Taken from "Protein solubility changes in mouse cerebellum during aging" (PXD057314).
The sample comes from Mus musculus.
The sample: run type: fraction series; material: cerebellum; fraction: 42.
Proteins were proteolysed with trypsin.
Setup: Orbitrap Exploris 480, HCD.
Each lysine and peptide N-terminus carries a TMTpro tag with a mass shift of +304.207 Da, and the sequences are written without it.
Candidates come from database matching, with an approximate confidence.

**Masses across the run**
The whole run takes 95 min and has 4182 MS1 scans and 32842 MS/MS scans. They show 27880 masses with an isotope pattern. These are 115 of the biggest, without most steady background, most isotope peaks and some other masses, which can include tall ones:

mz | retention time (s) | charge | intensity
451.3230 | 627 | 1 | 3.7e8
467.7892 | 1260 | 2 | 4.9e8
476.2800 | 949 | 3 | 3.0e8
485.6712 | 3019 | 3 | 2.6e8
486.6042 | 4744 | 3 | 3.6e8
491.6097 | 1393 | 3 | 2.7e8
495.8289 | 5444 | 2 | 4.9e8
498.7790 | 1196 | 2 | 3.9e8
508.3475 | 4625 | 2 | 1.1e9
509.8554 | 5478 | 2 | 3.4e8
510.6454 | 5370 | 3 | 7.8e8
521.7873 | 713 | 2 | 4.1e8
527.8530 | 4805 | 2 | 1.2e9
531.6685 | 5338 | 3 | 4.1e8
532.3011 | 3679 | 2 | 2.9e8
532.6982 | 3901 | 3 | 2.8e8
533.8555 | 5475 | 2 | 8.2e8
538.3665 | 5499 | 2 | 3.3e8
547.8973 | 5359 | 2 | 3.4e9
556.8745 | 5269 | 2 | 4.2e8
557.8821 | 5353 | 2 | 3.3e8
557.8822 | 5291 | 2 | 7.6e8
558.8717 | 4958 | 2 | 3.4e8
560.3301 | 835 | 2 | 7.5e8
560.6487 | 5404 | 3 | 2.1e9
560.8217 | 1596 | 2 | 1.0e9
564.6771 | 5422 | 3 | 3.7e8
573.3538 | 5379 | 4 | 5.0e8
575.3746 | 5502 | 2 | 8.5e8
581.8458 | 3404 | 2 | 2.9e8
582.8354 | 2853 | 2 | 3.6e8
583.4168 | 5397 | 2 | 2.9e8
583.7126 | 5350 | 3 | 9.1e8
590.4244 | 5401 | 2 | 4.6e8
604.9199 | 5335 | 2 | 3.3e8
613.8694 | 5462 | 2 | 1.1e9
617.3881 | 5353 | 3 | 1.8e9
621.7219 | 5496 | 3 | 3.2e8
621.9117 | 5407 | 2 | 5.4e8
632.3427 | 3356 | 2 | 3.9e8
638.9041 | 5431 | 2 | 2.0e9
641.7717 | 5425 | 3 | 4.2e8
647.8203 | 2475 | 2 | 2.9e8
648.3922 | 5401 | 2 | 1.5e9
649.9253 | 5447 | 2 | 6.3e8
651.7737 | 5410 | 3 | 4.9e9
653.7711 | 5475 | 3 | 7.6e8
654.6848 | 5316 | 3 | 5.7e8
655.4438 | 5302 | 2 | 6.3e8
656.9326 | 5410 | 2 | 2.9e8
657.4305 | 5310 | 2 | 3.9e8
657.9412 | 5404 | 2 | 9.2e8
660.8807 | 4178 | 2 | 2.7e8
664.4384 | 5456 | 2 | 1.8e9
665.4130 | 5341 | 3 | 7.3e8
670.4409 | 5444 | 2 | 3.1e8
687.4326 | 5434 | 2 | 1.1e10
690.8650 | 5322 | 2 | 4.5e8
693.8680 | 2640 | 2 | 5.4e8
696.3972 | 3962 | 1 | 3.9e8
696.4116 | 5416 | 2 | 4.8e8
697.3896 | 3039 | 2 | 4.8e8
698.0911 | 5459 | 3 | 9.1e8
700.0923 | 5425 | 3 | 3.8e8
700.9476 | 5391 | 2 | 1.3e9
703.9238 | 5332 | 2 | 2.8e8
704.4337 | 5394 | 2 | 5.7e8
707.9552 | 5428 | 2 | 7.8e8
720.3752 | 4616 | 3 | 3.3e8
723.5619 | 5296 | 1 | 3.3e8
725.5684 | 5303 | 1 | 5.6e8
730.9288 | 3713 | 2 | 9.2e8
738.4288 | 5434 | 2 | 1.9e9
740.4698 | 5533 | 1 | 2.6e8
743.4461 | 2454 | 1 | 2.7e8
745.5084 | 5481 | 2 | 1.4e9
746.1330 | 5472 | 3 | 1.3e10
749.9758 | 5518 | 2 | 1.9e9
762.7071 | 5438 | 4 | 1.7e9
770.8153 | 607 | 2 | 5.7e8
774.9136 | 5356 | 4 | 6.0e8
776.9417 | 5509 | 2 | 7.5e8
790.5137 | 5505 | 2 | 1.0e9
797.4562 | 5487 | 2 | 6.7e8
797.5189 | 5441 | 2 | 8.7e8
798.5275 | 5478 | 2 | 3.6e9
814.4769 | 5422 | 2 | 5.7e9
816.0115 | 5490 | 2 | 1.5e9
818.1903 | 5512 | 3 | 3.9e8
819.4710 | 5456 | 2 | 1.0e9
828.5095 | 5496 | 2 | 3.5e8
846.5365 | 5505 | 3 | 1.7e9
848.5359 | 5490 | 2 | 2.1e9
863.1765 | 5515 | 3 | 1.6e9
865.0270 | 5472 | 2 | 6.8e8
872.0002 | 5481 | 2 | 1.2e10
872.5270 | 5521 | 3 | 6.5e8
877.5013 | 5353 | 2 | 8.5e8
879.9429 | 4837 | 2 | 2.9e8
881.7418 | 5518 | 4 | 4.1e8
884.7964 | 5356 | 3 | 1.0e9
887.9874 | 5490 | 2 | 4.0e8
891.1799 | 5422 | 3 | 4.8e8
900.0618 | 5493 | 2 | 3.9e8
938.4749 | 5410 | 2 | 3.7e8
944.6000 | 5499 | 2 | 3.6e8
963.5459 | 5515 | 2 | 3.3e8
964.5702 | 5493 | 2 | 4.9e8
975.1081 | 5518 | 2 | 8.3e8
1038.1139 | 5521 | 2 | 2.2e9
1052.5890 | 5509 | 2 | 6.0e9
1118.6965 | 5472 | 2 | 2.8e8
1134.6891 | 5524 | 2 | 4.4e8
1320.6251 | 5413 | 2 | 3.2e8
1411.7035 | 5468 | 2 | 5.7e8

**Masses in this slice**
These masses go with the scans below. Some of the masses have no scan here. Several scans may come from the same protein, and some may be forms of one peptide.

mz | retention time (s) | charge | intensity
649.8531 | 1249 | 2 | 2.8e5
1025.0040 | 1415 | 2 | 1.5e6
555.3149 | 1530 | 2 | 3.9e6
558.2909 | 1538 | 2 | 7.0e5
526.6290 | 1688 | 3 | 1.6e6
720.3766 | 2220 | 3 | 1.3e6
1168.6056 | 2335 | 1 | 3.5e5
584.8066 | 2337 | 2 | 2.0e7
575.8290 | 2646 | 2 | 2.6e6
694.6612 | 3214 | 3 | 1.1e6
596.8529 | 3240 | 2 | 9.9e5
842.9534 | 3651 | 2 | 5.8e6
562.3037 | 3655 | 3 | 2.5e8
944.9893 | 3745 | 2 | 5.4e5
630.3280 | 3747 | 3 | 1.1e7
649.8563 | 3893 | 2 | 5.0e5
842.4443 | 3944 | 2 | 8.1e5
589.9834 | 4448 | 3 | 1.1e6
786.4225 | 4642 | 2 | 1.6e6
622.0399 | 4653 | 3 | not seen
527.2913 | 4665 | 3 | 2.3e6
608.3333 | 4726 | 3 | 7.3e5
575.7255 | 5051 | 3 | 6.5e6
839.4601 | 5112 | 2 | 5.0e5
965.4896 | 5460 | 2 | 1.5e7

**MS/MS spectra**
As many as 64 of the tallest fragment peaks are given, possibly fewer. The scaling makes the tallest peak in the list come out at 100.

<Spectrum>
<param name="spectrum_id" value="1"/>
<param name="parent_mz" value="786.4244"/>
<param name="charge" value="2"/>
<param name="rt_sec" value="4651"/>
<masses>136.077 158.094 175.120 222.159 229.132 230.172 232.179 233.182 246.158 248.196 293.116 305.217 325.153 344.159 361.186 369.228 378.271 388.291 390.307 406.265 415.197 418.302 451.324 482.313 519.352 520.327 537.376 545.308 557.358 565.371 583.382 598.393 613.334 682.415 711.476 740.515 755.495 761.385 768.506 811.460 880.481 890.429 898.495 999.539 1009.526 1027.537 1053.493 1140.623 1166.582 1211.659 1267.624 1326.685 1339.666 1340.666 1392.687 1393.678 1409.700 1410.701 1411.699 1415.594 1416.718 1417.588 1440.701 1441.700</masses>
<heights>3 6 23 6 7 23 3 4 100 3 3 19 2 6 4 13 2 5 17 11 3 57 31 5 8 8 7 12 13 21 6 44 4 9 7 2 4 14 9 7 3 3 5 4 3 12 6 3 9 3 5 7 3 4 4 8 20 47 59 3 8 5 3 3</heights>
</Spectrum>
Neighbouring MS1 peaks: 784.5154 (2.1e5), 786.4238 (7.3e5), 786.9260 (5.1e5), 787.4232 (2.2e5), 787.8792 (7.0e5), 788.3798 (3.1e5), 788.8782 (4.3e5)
ID: TLYESELADAR 99%
Protein: Lamin-B2 (Lmnb2, P21619)
Assigned peaks: 175.120 is y1; 246.158 is y2; 361.186 is y3; 545.308 is y5; 761.385 is y7; 890.429 is y8; 1053.493 is y9; 1166.582 is y10; 406.265 is b1; 519.352 is b2; 682.415 is b3; 811.460 is b4; 898.495 is b5; 1027.537 is b6; 1140.623 is b7; 1211.659 is b8; 1326.685 is b9; 158.094 is y1-NH3; 229.132 is y2-NH3; 344.159 is y3-NH3; 415.197 is y4-NH3; 880.481 is b5-H2O; 1009.526 is b6-H2O; 378.271 is a1; 999.539 is a6; 136.077 is immonium Y; 305.217 is tag ion

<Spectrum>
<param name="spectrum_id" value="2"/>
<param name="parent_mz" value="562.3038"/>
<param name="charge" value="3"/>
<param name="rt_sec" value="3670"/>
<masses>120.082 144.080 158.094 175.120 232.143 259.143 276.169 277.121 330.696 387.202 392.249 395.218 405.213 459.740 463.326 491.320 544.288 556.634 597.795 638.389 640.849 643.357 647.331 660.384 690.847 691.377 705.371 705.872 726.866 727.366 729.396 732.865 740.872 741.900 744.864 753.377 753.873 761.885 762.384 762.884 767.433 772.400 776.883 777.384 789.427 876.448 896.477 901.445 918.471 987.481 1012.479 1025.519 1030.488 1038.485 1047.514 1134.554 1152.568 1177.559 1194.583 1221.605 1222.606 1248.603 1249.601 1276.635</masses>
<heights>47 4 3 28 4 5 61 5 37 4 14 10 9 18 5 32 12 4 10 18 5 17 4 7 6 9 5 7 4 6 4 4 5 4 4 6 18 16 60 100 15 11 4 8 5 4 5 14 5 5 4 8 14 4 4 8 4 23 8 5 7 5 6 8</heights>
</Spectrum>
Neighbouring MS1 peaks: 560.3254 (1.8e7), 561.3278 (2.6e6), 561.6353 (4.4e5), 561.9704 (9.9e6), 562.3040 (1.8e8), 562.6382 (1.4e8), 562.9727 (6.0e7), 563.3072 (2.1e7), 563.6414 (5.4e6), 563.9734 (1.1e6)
ID: SVFEEEVRETR 99%
Protein: Lamin-B2 (Lmnb2, P21619)
Assigned peaks: 175.120 is y1; 276.169 is y2; 405.213 is y3; 660.384 is y5; 330.696 is y5(2+); 789.427 is y6; 395.218 is y6(2+); 918.471 is y7; 459.740 is y7(2+); 1047.514 is y8; 1194.583 is y9; 597.795 is y9(2+); 647.331 is y10(2+); 392.249 is b1; 491.320 is b2; 638.389 is b3; 767.433 is b4; 896.477 is b5; 1025.519 is b6; 640.849 is b8(2+); 705.371 is b9(2+); 158.094 is y1-NH3; 259.143 is y2-NH3; 387.202 is y3-H2O; 544.288 is y4-NH3; 643.357 is y5-NH3; 772.400 is y6-NH3; 901.445 is y7-NH3; 1030.488 is y8-NH3; 1177.559 is y9-NH3; 1276.635 is y10-NH3; 463.326 is a2; 556.634 is parent-NH3(3+); 277.121 is internal-FE; 120.082 is immonium F; 705.872 is b9(2+)+i

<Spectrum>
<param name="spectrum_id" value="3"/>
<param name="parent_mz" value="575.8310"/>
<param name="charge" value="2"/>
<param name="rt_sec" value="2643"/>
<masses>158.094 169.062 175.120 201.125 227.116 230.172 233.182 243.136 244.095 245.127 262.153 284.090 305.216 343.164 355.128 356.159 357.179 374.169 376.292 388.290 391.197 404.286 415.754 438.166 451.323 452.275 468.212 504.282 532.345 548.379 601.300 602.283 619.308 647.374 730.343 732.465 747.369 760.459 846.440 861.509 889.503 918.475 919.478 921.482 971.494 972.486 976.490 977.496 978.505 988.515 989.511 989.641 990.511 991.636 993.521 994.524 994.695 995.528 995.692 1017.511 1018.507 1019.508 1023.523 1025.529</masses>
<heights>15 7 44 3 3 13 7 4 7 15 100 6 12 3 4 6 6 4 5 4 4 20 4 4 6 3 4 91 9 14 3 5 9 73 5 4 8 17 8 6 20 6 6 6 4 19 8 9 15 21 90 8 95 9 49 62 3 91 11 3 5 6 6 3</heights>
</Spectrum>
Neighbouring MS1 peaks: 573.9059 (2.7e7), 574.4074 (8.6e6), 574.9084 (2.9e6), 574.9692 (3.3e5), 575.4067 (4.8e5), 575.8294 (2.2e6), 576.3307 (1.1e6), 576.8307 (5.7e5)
ID: VQDLESR 99%
Protein: PTB domain-containing engulfment adapter protein 1 (Gulp1, Q8K2A1)
Assigned peaks: 175.120 is y1; 262.153 is y2; 391.197 is y3; 504.282 is y4; 619.308 is y5; 747.369 is y6; 404.286 is b1; 532.345 is b2; 647.374 is b3; 760.459 is b4; 889.503 is b5; 158.094 is y1-NH3; 245.127 is y2-NH3; 374.169 is y3-NH3; 601.300 is y5-H2O; 602.283 is y5-NH3; 730.343 is y6-NH3; 376.292 is a1; 732.465 is a4; 861.509 is a5; 357.179 is internal-QDL; 305.216 is tag ion

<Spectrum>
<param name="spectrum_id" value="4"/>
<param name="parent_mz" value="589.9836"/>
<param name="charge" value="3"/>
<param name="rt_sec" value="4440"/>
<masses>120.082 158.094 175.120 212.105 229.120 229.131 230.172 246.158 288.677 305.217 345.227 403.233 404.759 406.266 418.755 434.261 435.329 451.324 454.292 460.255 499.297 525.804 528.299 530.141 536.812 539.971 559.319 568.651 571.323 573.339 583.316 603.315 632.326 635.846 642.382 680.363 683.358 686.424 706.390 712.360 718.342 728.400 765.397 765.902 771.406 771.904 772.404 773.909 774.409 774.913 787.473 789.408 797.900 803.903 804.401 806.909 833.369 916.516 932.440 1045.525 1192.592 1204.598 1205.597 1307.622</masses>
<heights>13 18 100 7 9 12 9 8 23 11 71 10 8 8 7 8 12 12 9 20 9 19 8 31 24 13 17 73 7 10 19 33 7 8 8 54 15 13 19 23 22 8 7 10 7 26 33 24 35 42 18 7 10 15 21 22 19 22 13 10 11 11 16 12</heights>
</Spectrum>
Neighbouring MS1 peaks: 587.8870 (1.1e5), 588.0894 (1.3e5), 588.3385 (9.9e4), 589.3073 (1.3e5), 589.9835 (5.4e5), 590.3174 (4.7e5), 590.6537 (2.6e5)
ID: RDFLVDDAEVER 99%
Protein: bMERB domain-containing protein 1 (Bmerb1, Q8R1Y2)
Assigned peaks: 175.120 is y1; 403.233 is y3; 603.315 is y5; 718.342 is y6; 833.369 is y7; 932.440 is y8; 1045.525 is y9; 1192.592 is y10; 1307.622 is y11; 288.677 is b2(2+); 418.755 is b4(2+); 525.804 is b6(2+); 583.316 is b7(2+); 683.358 is b9(2+); 158.094 is y1-NH3; 559.319 is b2-NH3; 706.390 is b3-NH3; 120.082 is immonium F; 305.217 is tag ion
Likely also present: EM[Oxidation]DRETLIDVAR (3+), giving 246.158 is y2; 345.227 is y3; 460.255 is y4; 573.339 is y5; 686.424 is y6; 787.473 is y7; 916.516 is y8

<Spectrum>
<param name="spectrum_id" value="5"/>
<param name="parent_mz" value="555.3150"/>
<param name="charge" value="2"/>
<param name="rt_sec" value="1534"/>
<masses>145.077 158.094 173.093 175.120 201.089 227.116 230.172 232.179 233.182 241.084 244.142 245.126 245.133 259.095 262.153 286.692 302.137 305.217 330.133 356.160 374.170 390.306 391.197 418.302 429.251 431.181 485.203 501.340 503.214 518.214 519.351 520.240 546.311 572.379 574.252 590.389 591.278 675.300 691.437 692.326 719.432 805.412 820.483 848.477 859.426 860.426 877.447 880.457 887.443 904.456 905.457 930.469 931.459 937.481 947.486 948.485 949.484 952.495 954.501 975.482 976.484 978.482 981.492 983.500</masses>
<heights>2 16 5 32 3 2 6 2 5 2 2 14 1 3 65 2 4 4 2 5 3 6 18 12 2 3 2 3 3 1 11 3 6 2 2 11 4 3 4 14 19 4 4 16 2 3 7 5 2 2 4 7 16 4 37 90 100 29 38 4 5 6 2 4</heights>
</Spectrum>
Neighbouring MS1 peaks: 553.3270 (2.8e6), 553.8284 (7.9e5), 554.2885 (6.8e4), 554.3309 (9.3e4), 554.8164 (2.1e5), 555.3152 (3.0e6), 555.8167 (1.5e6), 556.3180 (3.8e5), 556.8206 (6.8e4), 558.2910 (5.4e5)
ID: ITAEESR 99%
Protein: Mechanosensitive cation channel TMEM63A (Tmem63a, Q91YT8)
Assigned peaks: 175.120 is y1; 262.153 is y2; 391.197 is y3; 520.240 is y4; 591.278 is y5; 692.326 is y6; 418.302 is b1; 519.351 is b2; 590.389 is b3; 719.432 is b4; 848.477 is b5; 158.094 is y1-NH3; 244.142 is y2-H2O; 245.126 is y2-NH3; 374.170 is y3-NH3; 503.214 is y4-NH3; 574.252 is y5-NH3; 675.300 is y6-NH3; 501.340 is b2-H2O; 572.379 is b3-H2O; 390.306 is a1; 691.437 is a4; 820.483 is a5; 546.311 is parent-H2O(2+); 302.137 is internal-TAE; 330.133 is internal-AEE; 431.181 is internal-TAEE; 305.217 is tag ion

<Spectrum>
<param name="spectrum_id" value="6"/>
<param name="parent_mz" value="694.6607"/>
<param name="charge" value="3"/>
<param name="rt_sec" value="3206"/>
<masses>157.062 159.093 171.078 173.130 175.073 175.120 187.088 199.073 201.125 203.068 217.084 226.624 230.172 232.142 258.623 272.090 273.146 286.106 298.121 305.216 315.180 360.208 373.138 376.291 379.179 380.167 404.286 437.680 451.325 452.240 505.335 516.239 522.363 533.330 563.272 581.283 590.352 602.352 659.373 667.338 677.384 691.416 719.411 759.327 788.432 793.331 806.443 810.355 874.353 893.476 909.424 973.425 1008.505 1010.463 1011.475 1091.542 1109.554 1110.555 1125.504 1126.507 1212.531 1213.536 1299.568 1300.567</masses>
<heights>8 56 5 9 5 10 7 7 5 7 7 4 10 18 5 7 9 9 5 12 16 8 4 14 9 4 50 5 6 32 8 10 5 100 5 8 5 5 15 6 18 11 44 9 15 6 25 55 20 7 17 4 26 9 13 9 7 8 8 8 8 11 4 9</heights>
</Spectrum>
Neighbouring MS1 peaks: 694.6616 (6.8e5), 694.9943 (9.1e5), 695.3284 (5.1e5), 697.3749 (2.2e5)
ID: VEWSSDTVDNEHM[Oxidation]GR 99%
Protein: E3 ubiquitin-protein ligase PPP1R11 (Ppp1r11, Q8K1L5)
Assigned peaks: 175.120 is y1; 232.142 is y2; 379.179 is y3; 516.239 is y4; 258.623 is y4(2+); 759.327 is y6; 380.167 is y6(2+); 874.353 is y7; 437.680 is y7(2+); 973.425 is y8; 404.286 is b1; 533.330 is b2; 719.411 is b3; 806.443 is b4; 893.476 is b5; 1008.505 is b6; 1109.554 is b7; 315.180 is y3-CH4SO; 452.240 is y4-CH4SO; 226.624 is y4-CH4SO(2+); 581.283 is y5-CH4SO; 810.355 is y7-CH4SO; 909.424 is y8-CH4SO; 1125.504 is y10-CH4SO; 1212.531 is y11-CH4SO; 1299.568 is y12-CH4SO; 788.432 is b4-H2O; 1091.542 is b7-H2O; 376.291 is a1; 505.335 is a2; 691.416 is a3; 157.062 is internal-SS-H2O; 173.130 is internal-TV-CO; 175.073 is internal-SS; 199.073 is internal-DT-H2O; 201.125 is internal-TV; 203.068 is internal-SD; 217.084 is internal-DT; 159.093 is immonium W; 305.216 is tag ion; 1110.555 is b7+i; 1126.507 is y10-CH4SO+i; 1213.536 is y11-CH4SO+i

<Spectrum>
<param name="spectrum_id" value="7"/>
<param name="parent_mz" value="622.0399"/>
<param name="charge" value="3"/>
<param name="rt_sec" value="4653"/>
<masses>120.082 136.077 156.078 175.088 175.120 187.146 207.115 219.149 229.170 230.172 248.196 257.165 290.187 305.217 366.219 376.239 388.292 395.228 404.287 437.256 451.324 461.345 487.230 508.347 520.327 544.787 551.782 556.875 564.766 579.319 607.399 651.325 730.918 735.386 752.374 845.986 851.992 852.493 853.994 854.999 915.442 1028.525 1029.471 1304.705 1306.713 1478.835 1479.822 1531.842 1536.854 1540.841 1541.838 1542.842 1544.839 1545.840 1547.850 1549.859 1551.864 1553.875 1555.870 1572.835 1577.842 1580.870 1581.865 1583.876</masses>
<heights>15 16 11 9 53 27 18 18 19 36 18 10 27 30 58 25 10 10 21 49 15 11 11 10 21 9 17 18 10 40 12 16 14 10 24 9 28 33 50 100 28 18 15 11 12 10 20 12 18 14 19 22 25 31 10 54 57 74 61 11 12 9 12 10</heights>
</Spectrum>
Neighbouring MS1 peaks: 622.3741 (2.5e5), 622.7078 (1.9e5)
ID: VKIYTFNQSR 99%
Protein: UTP--glucose-1-phosphate uridylyltransferase (Ugp2, Q91ZJ5)
Assigned peaks: 175.120 is y1; 651.325 is y5; 752.374 is y6; 915.442 is y7; 1028.525 is y8; 730.918 is y9(2+); 404.287 is b1; 556.875 is b4(2+); 607.399 is b5(2+); 487.230 is y4-NH3; 120.082 is immonium F; 136.077 is immonium Y; 305.217 is tag ion

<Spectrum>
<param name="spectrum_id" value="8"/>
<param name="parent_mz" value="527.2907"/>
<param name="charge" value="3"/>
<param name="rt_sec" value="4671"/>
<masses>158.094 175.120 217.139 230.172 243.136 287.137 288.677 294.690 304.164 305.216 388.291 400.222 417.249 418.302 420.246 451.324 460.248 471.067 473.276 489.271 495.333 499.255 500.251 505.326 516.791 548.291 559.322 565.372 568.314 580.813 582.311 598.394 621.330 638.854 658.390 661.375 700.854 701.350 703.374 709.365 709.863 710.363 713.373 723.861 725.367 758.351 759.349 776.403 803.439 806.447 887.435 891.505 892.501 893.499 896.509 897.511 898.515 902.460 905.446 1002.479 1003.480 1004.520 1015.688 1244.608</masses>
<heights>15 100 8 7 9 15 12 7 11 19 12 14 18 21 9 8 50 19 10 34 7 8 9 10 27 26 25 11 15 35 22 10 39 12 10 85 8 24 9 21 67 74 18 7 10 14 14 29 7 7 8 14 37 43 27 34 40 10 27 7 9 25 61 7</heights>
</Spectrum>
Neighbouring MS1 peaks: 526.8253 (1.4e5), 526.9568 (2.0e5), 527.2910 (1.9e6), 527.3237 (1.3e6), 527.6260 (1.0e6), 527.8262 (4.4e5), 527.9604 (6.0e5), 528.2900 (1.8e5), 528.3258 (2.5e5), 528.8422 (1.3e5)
ID: DRVEDLMLER 99%
Protein: Laminin subunit beta-1 (Lamb1, P02469)
Assigned peaks: 175.120 is y1; 304.164 is y2; 417.249 is y3; 548.291 is y4; 661.375 is y5; 776.403 is y6; 905.446 is y7; 1004.520 is y8; 580.813 is y9(2+); 420.246 is b1; 288.677 is b2(2+); 460.248 is b5(2+); 516.791 is b6(2+); 582.311 is b7(2+); 638.854 is b8(2+); 703.374 is b9(2+); 158.094 is y1-NH3; 287.137 is y2-NH3; 400.222 is y3-NH3; 887.435 is y7-H2O; 559.322 is b2-NH3; 658.390 is b3-NH3; 902.460 is b5-NH3; 243.136 is internal-LE; 500.251 is internal-RVED; 305.216 is tag ion

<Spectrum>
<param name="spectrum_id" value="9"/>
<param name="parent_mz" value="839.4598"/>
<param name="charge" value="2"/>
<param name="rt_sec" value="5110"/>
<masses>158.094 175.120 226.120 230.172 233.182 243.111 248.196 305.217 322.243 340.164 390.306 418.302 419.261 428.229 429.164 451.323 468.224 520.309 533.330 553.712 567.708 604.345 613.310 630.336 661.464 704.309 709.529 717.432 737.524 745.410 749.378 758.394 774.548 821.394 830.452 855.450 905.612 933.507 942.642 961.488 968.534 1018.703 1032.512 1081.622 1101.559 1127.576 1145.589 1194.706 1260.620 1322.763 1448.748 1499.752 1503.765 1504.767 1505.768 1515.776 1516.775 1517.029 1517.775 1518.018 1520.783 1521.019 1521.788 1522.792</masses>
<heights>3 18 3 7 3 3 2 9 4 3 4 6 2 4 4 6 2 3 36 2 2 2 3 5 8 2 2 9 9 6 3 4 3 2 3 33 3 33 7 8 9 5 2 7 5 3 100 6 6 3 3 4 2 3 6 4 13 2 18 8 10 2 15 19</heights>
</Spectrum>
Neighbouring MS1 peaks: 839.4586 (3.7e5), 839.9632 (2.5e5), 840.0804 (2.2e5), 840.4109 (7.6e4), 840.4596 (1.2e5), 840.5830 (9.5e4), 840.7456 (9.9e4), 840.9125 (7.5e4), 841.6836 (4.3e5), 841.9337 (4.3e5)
ID: LDPDSEIATTGVR 99%
Protein: E3 SUMO-protein ligase PIAS4 (Pias4, Q9JM05)
Assigned peaks: 175.120 is y1; 604.345 is y6; 717.432 is y7; 933.507 is y9; 1260.620 is y12; 418.302 is b1; 533.330 is b2; 745.410 is b4; 961.488 is b6; 158.094 is y1-NH3; 1127.576 is y11-H2O; 390.306 is a1; 830.452 is parent-H2O(2+); 429.164 is internal-PDSE; 305.217 is tag ion

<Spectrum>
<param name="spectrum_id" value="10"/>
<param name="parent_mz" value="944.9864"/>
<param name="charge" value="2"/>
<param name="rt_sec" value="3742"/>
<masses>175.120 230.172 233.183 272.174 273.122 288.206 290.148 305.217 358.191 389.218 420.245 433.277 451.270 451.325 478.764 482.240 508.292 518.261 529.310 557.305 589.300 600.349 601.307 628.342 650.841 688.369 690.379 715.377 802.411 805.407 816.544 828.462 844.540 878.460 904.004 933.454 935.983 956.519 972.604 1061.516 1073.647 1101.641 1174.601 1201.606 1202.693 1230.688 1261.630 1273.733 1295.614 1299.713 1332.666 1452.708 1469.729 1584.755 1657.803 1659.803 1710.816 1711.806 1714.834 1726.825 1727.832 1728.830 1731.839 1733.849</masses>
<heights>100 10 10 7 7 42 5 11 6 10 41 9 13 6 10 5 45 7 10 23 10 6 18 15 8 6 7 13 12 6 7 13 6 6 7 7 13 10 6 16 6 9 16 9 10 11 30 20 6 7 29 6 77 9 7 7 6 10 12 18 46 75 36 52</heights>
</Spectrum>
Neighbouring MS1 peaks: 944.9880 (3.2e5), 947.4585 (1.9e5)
ID: DHASIQMNVAEVDR 99%
Protein: Small ribosomal subunit protein eS21 (Rps21, Q9CQR2)
Assigned peaks: 175.120 is y1; 290.148 is y2; 389.218 is y3; 518.261 is y4; 589.300 is y5; 688.369 is y6; 802.411 is y7; 933.454 is y8; 1061.516 is y9; 1174.601 is y10; 1261.630 is y11; 1332.666 is y12; 1469.729 is y13; 420.245 is b1; 557.305 is b2; 628.342 is b3; 715.377 is b4; 828.462 is b5; 956.519 is b6; 1201.606 is b8; 601.307 is b8(2+); 650.841 is b9(2+); 273.122 is y2-NH3; 1452.708 is y13-NH3; 529.310 is a2; 600.349 is a3; 935.983 is parent-H2O(2+); 305.217 is tag ion

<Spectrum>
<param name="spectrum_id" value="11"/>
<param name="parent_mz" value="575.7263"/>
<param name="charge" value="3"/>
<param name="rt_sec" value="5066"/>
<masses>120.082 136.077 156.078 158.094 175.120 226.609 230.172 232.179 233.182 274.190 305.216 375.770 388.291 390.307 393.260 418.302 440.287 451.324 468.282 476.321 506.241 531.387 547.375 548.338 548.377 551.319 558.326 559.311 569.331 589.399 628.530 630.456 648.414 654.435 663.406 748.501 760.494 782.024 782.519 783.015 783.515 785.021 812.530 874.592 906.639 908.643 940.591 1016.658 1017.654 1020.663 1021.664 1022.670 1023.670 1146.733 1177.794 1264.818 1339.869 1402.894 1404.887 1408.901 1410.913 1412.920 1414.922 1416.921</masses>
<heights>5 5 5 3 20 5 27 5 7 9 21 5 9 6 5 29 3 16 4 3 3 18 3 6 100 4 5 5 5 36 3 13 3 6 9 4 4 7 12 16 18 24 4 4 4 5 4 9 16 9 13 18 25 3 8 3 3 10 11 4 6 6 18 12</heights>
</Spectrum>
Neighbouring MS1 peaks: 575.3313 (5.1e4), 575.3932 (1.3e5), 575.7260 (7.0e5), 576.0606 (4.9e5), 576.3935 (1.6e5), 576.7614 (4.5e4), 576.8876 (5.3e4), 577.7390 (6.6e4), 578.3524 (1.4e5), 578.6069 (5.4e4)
ID: LLVKDPK 99%
Protein: Death-associated protein kinase 3 (Dapk3, O54784) (or a close relative)
Assigned peaks: 451.324 is y1; 548.377 is y2; 663.406 is y3; 654.435 is y6(2+); 418.302 is b1; 531.387 is b2; 630.456 is b3; 1177.794 is b5; 589.399 is b5(2+); 390.307 is a1; 760.494 is internal-LVKD; 305.216 is tag ion

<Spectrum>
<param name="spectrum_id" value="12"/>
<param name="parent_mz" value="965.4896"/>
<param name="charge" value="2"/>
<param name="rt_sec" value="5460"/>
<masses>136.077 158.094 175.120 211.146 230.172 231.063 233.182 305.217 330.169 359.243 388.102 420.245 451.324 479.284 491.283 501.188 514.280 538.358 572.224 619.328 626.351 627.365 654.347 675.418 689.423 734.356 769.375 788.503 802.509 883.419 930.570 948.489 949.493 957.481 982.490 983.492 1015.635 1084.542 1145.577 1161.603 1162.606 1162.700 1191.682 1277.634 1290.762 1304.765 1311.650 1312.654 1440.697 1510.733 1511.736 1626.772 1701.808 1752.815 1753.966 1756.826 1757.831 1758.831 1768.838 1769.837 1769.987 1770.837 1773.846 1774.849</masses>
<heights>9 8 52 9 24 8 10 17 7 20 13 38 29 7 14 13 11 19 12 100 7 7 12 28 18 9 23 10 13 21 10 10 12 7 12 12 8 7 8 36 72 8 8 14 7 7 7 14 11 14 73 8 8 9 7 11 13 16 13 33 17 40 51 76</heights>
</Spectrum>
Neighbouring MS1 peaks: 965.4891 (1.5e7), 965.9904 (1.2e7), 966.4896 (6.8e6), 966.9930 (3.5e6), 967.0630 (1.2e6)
ID: DAYDNVTLDMELAR 99%
Protein: Proline dehydrogenase 1, mitochondrial (Prodh, Q9WU79)
Assigned peaks: 175.120 is y1; 359.243 is y3; 619.328 is y5; 734.356 is y6; 948.489 is y8; 1161.603 is y10; 1510.733 is y13; 420.245 is b1; 491.283 is b2; 654.347 is b3; 769.375 is b4; 883.419 is b5; 982.490 is b6; 1311.650 is b9; 158.094 is y1-NH3; 626.351 is a3; 330.169 is internal-TLD; 136.077 is immonium Y; 305.217 is tag ion; 949.493 is y8+i; 983.492 is b6+i

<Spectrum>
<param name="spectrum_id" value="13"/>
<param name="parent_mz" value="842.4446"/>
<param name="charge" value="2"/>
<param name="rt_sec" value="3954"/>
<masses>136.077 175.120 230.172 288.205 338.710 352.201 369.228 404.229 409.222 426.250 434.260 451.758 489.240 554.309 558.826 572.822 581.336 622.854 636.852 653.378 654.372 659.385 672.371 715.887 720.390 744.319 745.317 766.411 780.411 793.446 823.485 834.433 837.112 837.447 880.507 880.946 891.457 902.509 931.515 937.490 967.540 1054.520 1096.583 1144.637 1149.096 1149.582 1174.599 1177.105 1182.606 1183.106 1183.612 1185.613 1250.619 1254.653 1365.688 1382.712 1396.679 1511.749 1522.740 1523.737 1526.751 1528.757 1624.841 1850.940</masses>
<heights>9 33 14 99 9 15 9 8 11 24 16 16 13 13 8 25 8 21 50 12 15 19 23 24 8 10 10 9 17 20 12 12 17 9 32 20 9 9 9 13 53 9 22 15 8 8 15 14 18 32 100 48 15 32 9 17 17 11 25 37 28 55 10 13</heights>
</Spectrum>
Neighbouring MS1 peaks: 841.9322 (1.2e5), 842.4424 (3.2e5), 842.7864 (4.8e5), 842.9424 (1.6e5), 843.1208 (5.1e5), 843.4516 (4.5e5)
ID: ETGQNGYLNDIR 99%
Protein: R3H domain-containing protein 2 (R3hdm2, Q80TM6)
Assigned peaks: 175.120 is y1; 288.205 is y2; 1149.582 is y10; 1250.619 is y11; 434.260 is b1; 720.390 is b4; 834.433 is b5; 891.457 is b6; 1054.520 is b7; 1396.679 is b10; 136.077 is immonium Y

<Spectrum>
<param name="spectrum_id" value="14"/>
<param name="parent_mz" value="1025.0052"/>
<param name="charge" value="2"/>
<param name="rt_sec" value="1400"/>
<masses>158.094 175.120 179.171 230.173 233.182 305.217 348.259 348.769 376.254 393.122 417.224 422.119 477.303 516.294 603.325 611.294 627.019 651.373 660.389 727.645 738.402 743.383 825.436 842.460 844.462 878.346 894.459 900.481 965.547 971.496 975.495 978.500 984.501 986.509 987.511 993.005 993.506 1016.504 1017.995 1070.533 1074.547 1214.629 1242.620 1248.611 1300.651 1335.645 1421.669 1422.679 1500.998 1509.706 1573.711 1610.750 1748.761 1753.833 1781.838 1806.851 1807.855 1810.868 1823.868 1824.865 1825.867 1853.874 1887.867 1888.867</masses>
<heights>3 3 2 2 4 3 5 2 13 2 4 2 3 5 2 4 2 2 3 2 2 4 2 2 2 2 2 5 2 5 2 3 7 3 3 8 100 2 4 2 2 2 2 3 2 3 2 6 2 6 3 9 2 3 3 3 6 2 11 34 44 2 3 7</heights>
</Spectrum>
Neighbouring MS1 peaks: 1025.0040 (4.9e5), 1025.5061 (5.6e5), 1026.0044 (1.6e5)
ID: ATSSSSSSSGVGM[Oxidation]SVGQGR 90%
Protein: Lamin-B2 (Lmnb2, P21619)
Assigned peaks: 175.120 is y1; 417.224 is y4; 516.294 is y5; 603.325 is y6; 376.254 is b1; 477.303 is b2; 651.373 is b4; 738.402 is b5; 825.436 is b6; 1242.620 is b11; 158.094 is y1-NH3; 743.383 is y8-CH4SO; 842.460 is y9-CH4SO; 986.509 is y11-CH4SO; 1421.669 is y16-CH4SO; 894.459 is b7-H2O; 348.259 is a1; 1214.629 is a11; 993.005 is parent-CH4SO(2+); 305.217 is tag ion; 987.511 is y11-CH4SO+i

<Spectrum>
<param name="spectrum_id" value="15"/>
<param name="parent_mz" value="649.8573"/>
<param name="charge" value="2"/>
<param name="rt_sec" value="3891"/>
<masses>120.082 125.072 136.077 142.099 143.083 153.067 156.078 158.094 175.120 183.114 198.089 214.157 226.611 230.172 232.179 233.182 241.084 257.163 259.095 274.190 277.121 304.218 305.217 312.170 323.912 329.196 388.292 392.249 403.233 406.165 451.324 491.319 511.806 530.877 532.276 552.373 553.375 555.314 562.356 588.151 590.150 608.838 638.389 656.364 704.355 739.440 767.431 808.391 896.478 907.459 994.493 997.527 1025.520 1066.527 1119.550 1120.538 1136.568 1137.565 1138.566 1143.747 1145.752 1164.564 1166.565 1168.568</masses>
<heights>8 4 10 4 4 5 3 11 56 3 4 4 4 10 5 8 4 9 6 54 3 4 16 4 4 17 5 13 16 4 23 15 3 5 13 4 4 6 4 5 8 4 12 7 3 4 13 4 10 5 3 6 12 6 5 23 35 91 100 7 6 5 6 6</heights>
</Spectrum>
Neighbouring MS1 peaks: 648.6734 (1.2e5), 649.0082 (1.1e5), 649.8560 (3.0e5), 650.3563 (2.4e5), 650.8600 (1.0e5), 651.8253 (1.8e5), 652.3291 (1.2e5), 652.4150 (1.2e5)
Relative to scan 2, the neutral mass is about 386.19 Da lighter. The peaks in common include scan 2's b1, b2, b3, b4, b5, b6 and y1. Shifted by that mass: that scan's y5 to 274.190 (y2 here), y6 to 403.233 (y3 here), y7 to 532.276 (y4 here), y9 to 808.391 (y6 here).
ID: SVFEEEVR 99%
Protein: Lamin-B2 (Lmnb2, P21619)
Assigned peaks: 175.120 is y1; 274.190 is y2; 403.233 is y3; 532.276 is y4; 808.391 is y6; 907.459 is y7; 392.249 is b1; 491.319 is b2; 638.389 is b3; 767.431 is b4; 896.478 is b5; 1025.520 is b6; 158.094 is y1-NH3; 257.163 is y2-NH3; 739.440 is a4; 997.527 is a6; 406.165 is internal-FEE; 120.082 is immonium F; 305.217 is tag ion

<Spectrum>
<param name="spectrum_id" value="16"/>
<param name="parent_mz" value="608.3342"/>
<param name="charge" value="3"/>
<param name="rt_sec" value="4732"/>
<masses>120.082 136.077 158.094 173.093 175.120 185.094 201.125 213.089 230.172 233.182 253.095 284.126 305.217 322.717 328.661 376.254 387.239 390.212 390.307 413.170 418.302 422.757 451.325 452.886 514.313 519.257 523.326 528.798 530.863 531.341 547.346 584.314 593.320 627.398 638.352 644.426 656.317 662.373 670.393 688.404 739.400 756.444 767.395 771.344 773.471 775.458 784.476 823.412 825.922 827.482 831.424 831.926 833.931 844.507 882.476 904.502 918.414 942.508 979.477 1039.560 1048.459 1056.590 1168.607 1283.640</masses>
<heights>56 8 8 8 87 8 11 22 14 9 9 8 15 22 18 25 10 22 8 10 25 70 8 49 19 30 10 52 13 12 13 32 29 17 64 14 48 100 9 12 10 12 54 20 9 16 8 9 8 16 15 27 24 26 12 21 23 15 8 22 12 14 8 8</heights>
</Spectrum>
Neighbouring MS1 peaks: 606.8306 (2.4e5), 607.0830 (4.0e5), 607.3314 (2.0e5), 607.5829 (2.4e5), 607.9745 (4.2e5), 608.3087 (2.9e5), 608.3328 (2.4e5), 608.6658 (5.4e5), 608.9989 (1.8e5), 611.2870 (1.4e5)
ID: AFDEPDAELSIRR 90%
Protein: Transient receptor potential cation channel subfamily M member 2 (Trpm2, Q91YD4)
Assigned peaks: 175.120 is y1; 531.341 is y4; 644.426 is y5; 322.717 is y5(2+); 773.471 is y6; 387.239 is y6(2+); 844.507 is y7; 422.757 is y7(2+); 1056.590 is y9; 528.798 is y9(2+); 593.320 is y10(2+); 376.254 is b1; 523.326 is b2; 638.352 is b3; 767.395 is b4; 979.477 is b6; 158.094 is y1-NH3; 514.313 is y4-NH3; 627.398 is y5-NH3; 756.444 is y6-NH3; 827.482 is y7-NH3; 942.508 is y8-NH3; 1039.560 is y9-NH3; 1168.607 is y10-NH3; 584.314 is y10-H2O(2+); 1283.640 is y11-NH3; 739.400 is a4; 185.094 is internal-PD-CO; 201.125 is internal-LS; 213.089 is internal-PD; 284.126 is internal-PDA; 413.170 is internal-EPDA; 120.082 is immonium F; 305.217 is tag ion
Likely also present: LEDLEFDHEQSR (3+), giving 390.212 is y3; 519.257 is y4; 547.346 is b2; 656.317 is y5; 662.373 is b3; 771.344 is y6; 775.458 is b4; 904.502 is b5; 918.414 is y7

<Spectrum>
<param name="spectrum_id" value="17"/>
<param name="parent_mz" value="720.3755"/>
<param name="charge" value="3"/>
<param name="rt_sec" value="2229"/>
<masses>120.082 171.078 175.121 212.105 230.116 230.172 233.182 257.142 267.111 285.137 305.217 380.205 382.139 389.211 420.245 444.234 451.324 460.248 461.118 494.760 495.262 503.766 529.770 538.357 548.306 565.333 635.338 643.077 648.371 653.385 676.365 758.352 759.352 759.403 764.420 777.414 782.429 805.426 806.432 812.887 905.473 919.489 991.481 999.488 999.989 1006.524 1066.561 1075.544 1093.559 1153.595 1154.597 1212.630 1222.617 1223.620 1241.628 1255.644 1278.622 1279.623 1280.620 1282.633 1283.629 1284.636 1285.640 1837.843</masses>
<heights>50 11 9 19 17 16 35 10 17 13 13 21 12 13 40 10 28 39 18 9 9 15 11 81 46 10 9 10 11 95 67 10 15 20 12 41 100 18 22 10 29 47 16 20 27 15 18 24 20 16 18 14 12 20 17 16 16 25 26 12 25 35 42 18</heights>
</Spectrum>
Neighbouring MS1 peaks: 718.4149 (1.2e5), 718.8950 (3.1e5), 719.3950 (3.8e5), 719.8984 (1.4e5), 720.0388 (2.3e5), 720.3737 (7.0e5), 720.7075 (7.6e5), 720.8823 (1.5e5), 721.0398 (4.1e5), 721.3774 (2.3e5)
ID: DQQTQTSFHEDSK 99%
Protein: Junctional cadherin 5-associated protein (Jcad, Q5DTX6)
Assigned peaks: 451.324 is y1; 538.357 is y2; 653.385 is y3; 782.429 is y4; 919.489 is y5; 460.248 is y5(2+); 1066.561 is y6; 1153.595 is y7; 420.245 is b1; 548.306 is b2; 676.365 is b3; 777.414 is b4; 905.473 is b5; 1006.524 is b6; 1093.559 is b7; 764.420 is y4-H2O; 759.403 is b4-H2O; 1075.544 is b7-H2O; 1222.617 is b8-H2O; 648.371 is a3; 212.105 is internal-QT-H2O; 230.116 is internal-QT; 257.142 is internal-FH-CO; 267.111 is internal-HE; 285.137 is internal-FH; 382.139 is internal-HED; 120.082 is immonium F; 305.217 is tag ion; 1154.597 is y7+i

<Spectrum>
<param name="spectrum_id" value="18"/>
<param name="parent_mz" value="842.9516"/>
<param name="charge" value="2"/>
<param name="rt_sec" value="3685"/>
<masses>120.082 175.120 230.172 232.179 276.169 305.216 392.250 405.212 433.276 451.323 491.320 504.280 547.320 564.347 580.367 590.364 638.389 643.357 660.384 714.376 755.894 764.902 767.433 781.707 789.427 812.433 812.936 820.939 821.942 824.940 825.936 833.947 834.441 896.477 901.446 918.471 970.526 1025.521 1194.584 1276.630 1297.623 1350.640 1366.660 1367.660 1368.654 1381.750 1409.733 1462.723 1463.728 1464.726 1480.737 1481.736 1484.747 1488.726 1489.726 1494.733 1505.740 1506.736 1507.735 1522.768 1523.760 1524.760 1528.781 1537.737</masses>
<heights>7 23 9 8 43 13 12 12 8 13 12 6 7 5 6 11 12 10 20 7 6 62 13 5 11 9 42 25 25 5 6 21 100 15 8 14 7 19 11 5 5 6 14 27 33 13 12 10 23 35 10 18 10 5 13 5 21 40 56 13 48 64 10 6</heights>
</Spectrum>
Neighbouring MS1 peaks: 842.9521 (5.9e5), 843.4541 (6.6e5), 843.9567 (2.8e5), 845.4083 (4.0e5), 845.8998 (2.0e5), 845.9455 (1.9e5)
The same neutral mass as scan 2, at another charge and at about the same time. The peaks in common include scan 2's b6, y1, y2, y3, y5, y6, y7 and y9.
ID: SVFEEEVRETR 99%
Protein: Lamin-B2 (Lmnb2, P21619)
Assigned peaks: 175.120 is y1; 276.169 is y2; 405.212 is y3; 660.384 is y5; 789.427 is y6; 918.471 is y7; 1194.584 is y9; 392.250 is b1; 491.320 is b2; 638.389 is b3; 767.433 is b4; 896.477 is b5; 1025.521 is b6; 1409.733 is b9; 755.894 is b10(2+); 643.357 is y5-NH3; 901.446 is y7-NH3; 1276.630 is y10-NH3; 833.947 is parent-H2O(2+); 834.441 is parent-NH3(2+); 120.082 is immonium F; 305.216 is tag ion

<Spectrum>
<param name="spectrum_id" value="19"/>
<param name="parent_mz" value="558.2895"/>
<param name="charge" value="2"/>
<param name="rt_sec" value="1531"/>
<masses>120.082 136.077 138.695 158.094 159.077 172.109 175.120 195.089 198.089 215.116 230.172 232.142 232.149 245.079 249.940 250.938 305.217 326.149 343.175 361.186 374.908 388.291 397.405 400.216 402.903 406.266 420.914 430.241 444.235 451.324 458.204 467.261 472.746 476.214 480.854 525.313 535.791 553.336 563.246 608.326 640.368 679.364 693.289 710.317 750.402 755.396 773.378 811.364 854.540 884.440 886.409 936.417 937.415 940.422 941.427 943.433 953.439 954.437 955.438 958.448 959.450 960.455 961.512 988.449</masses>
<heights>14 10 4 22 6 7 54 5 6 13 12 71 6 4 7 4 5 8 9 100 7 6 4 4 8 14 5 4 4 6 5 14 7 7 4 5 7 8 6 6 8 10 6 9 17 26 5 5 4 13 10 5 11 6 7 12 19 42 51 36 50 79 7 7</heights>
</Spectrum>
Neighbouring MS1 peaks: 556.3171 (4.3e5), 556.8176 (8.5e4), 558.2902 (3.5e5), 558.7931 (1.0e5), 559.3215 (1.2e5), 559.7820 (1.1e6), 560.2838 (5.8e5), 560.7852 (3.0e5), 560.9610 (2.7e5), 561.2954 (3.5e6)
ID: TFSDEGR 99%
Protein: Zinc finger and BTB domain-containing protein 14 (Zbtb14, Q08376)
Assigned peaks: 175.120 is y1; 232.142 is y2; 361.186 is y3; 476.214 is y4; 563.246 is y5; 710.317 is y6; 406.266 is b1; 553.336 is b2; 640.368 is b3; 755.396 is b4; 884.440 is b5; 158.094 is y1-NH3; 215.116 is y2-NH3; 343.175 is y3-H2O; 458.204 is y4-H2O; 693.289 is y6-NH3; 245.079 is internal-DE; 120.082 is immonium F; 305.217 is tag ion

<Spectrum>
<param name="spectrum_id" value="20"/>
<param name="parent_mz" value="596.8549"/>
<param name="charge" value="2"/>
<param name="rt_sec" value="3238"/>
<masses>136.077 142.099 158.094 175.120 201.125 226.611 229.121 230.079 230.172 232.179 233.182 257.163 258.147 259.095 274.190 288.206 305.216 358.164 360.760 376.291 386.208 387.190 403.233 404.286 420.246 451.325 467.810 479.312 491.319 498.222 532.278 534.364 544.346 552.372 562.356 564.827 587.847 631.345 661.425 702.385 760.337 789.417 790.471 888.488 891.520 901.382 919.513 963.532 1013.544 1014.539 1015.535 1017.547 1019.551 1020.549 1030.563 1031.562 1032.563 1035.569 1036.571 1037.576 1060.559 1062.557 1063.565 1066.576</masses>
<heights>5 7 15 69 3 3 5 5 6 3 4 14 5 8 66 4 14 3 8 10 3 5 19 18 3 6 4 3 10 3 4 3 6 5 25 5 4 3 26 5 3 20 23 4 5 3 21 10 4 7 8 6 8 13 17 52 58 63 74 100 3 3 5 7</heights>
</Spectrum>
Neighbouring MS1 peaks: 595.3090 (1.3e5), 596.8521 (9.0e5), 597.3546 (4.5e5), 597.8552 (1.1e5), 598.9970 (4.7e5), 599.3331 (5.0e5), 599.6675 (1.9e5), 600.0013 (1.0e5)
ID: VSAVEEVR 99%
Protein: ADP-ribosylation factor-binding protein GGA2 (Gga2, Q6P5E6)
Assigned peaks: 175.120 is y1; 274.190 is y2; 403.233 is y3; 532.278 is y4; 631.345 is y5; 702.385 is y6; 789.417 is y7; 404.286 is b1; 491.319 is b2; 562.356 is b3; 661.425 is b4; 790.471 is b5; 919.513 is b6; 158.094 is y1-NH3; 257.163 is y2-NH3; 386.208 is y3-NH3; 544.346 is b3-H2O; 376.291 is a1; 534.364 is a3; 891.520 is a6; 587.847 is parent-H2O(2+); 258.147 is internal-SAV; 358.164 is internal-VEE; 387.190 is internal-SAVE; 305.216 is tag ion

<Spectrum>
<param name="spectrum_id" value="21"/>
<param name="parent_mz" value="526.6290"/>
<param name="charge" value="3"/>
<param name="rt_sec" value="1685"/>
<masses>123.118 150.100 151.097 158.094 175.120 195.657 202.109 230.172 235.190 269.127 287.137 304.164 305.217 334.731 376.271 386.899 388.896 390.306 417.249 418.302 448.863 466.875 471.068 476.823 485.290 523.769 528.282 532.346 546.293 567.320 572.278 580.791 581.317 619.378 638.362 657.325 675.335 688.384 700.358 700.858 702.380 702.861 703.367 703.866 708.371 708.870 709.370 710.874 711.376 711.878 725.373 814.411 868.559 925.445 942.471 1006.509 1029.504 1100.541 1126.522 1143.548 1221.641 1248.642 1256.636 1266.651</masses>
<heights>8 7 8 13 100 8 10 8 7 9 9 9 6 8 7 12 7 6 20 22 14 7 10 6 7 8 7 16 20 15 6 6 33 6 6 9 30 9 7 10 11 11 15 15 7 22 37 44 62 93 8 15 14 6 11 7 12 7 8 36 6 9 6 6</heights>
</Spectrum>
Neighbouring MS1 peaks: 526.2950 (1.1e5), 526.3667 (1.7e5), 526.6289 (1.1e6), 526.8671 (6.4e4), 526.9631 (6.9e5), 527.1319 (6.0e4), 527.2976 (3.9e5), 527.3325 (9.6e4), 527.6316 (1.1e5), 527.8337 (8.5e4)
ID: INSQREEIER 99%
Protein: Serine/threonine-protein kinase tousled-like 2 (Tlk2, O55047)
Assigned peaks: 175.120 is y1; 304.164 is y2; 417.249 is y3; 546.293 is y4; 675.335 is y5; 523.769 is y8(2+); 580.791 is y9(2+); 418.302 is b1; 532.346 is b2; 619.378 is b3; 581.317 is b7(2+); 702.380 is b9(2+); 158.094 is y1-NH3; 287.137 is y2-NH3; 528.282 is y4-H2O; 657.325 is y5-H2O; 814.411 is y6-NH3; 942.471 is y7-NH3; 1029.504 is y8-NH3; 1143.548 is y9-NH3; 572.278 is y9-NH3(2+); 390.306 is a1; 305.217 is tag ion

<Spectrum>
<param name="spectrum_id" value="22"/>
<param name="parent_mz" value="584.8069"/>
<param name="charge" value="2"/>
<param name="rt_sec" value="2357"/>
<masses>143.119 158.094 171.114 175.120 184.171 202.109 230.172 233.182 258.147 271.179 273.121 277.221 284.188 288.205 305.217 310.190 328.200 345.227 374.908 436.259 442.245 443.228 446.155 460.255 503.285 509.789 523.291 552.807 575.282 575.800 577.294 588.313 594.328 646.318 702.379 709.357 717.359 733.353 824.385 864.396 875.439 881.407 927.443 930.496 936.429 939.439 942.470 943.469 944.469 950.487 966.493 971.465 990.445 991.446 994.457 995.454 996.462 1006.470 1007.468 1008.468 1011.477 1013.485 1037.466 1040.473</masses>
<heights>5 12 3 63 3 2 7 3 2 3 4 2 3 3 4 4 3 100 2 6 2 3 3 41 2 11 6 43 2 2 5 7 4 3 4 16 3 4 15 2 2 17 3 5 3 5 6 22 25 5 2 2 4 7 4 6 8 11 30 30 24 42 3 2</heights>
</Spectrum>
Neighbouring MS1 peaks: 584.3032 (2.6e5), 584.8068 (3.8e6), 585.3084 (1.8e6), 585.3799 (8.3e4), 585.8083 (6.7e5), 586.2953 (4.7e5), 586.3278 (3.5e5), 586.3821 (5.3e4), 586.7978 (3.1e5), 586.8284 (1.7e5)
ID: MSADDGIR 99%
Protein: Beta-2-syntrophin (Sntb2, Q61235)
Assigned peaks: 175.120 is y1; 288.205 is y2; 345.227 is y3; 460.255 is y4; 575.282 is y5; 646.318 is y6; 733.353 is y7; 436.259 is b1; 523.291 is b2; 594.328 is b3; 709.357 is b4; 824.385 is b5; 881.407 is b6; 158.094 is y1-NH3; 271.179 is y2-NH3; 328.200 is y3-NH3; 442.245 is y4-H2O; 443.228 is y4-NH3; 575.800 is parent-H2O(2+); 143.119 is internal-GI-CO; 171.114 is internal-GI; 305.217 is tag ion

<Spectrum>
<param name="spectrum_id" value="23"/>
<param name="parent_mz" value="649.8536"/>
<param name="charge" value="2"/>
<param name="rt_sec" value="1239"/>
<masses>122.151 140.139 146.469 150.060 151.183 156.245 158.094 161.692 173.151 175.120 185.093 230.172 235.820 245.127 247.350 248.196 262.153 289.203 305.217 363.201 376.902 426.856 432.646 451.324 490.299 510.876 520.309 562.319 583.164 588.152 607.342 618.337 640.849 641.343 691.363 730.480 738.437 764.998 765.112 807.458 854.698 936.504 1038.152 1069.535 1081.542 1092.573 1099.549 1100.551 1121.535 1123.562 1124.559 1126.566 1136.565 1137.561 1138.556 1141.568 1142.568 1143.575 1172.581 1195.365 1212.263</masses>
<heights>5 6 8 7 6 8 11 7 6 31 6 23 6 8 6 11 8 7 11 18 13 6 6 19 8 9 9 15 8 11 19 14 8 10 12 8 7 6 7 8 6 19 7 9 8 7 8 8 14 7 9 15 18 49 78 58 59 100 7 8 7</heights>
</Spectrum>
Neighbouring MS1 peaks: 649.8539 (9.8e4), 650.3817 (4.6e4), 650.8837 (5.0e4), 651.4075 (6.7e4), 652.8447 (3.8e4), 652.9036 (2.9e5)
ID: NTSLSETSR 99%
Protein: 480-kDa ankyrinG (Ank3, W6PPR4)
Assigned peaks: 175.120 is y1; 262.153 is y2; 363.201 is y3; 520.309 is b2; 607.342 is b3; 807.458 is b5; 936.504 is b6; 158.094 is y1-NH3; 245.127 is y2-NH3; 640.849 is parent-H2O(2+); 641.343 is parent-NH3(2+); 305.217 is tag ion

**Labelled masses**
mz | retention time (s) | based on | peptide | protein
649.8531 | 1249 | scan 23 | NTSLSETSR | Ank3
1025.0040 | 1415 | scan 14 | ATSSSSSSSGVGM[Oxidation]SVGQGR | Lmnb2
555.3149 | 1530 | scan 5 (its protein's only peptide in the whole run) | ITAEESR | Tmem63a (rests on one peptide)
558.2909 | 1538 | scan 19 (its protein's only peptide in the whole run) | TFSDEGR | Zbtb14 (rests on one peptide)
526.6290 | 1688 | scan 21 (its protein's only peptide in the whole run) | INSQREEIER | Tlk2 (rests on one peptide)
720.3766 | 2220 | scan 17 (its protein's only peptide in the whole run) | DQQTQTSFHEDSK | Jcad (rests on one peptide)
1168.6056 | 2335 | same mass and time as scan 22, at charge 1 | MSADDGIR | Sntb2
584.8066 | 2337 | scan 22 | MSADDGIR | Sntb2
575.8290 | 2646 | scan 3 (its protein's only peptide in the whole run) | VQDLESR | Gulp1 (rests on one peptide)
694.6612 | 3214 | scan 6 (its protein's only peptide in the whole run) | VEWSSDTVDNEHM[Oxidation]GR | Ppp1r11 (rests on one peptide)
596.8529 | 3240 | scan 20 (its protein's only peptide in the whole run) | VSAVEEVR | Gga2 (rests on one peptide)
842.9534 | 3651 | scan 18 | SVFEEEVRETR | Lmnb2
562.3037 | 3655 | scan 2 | SVFEEEVRETR | Lmnb2
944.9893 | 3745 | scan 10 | DHASIQMNVAEVDR | Rps21
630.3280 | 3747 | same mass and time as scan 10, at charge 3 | DHASIQMNVAEVDR | Rps21
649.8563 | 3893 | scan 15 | SVFEEEVR | Lmnb2
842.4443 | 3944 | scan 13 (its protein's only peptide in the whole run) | ETGQNGYLNDIR | R3hdm2 (rests on one peptide)
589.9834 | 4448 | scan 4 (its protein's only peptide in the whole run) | RDFLVDDAEVER | Bmerb1 (rests on one peptide)
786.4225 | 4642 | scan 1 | TLYESELADAR | Lmnb2
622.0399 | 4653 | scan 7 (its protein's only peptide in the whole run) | VKIYTFNQSR | Ugp2 (rests on one peptide)
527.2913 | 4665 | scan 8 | DRVEDLMLER | Lamb1
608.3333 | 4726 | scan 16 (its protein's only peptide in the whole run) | AFDEPDAELSIRR | Trpm2 (rests on one peptide)
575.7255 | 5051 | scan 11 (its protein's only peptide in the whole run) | LLVKDPK | Dapk3 (or a close relative) (rests on one peptide)
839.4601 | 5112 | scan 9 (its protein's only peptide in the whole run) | LDPDSEIATTGVR | Pias4 (rests on one peptide)
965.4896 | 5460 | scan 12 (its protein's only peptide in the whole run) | DAYDNVTLDMELAR | Prodh (rests on one peptide)

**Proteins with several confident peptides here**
- Scans 1, 2, 14, 15 and 18: 4 peptides of Lamin-B2 (Lmnb2, P21619). These scans cover residues 72-82, 202-212 and 395-413 of its 596 residues.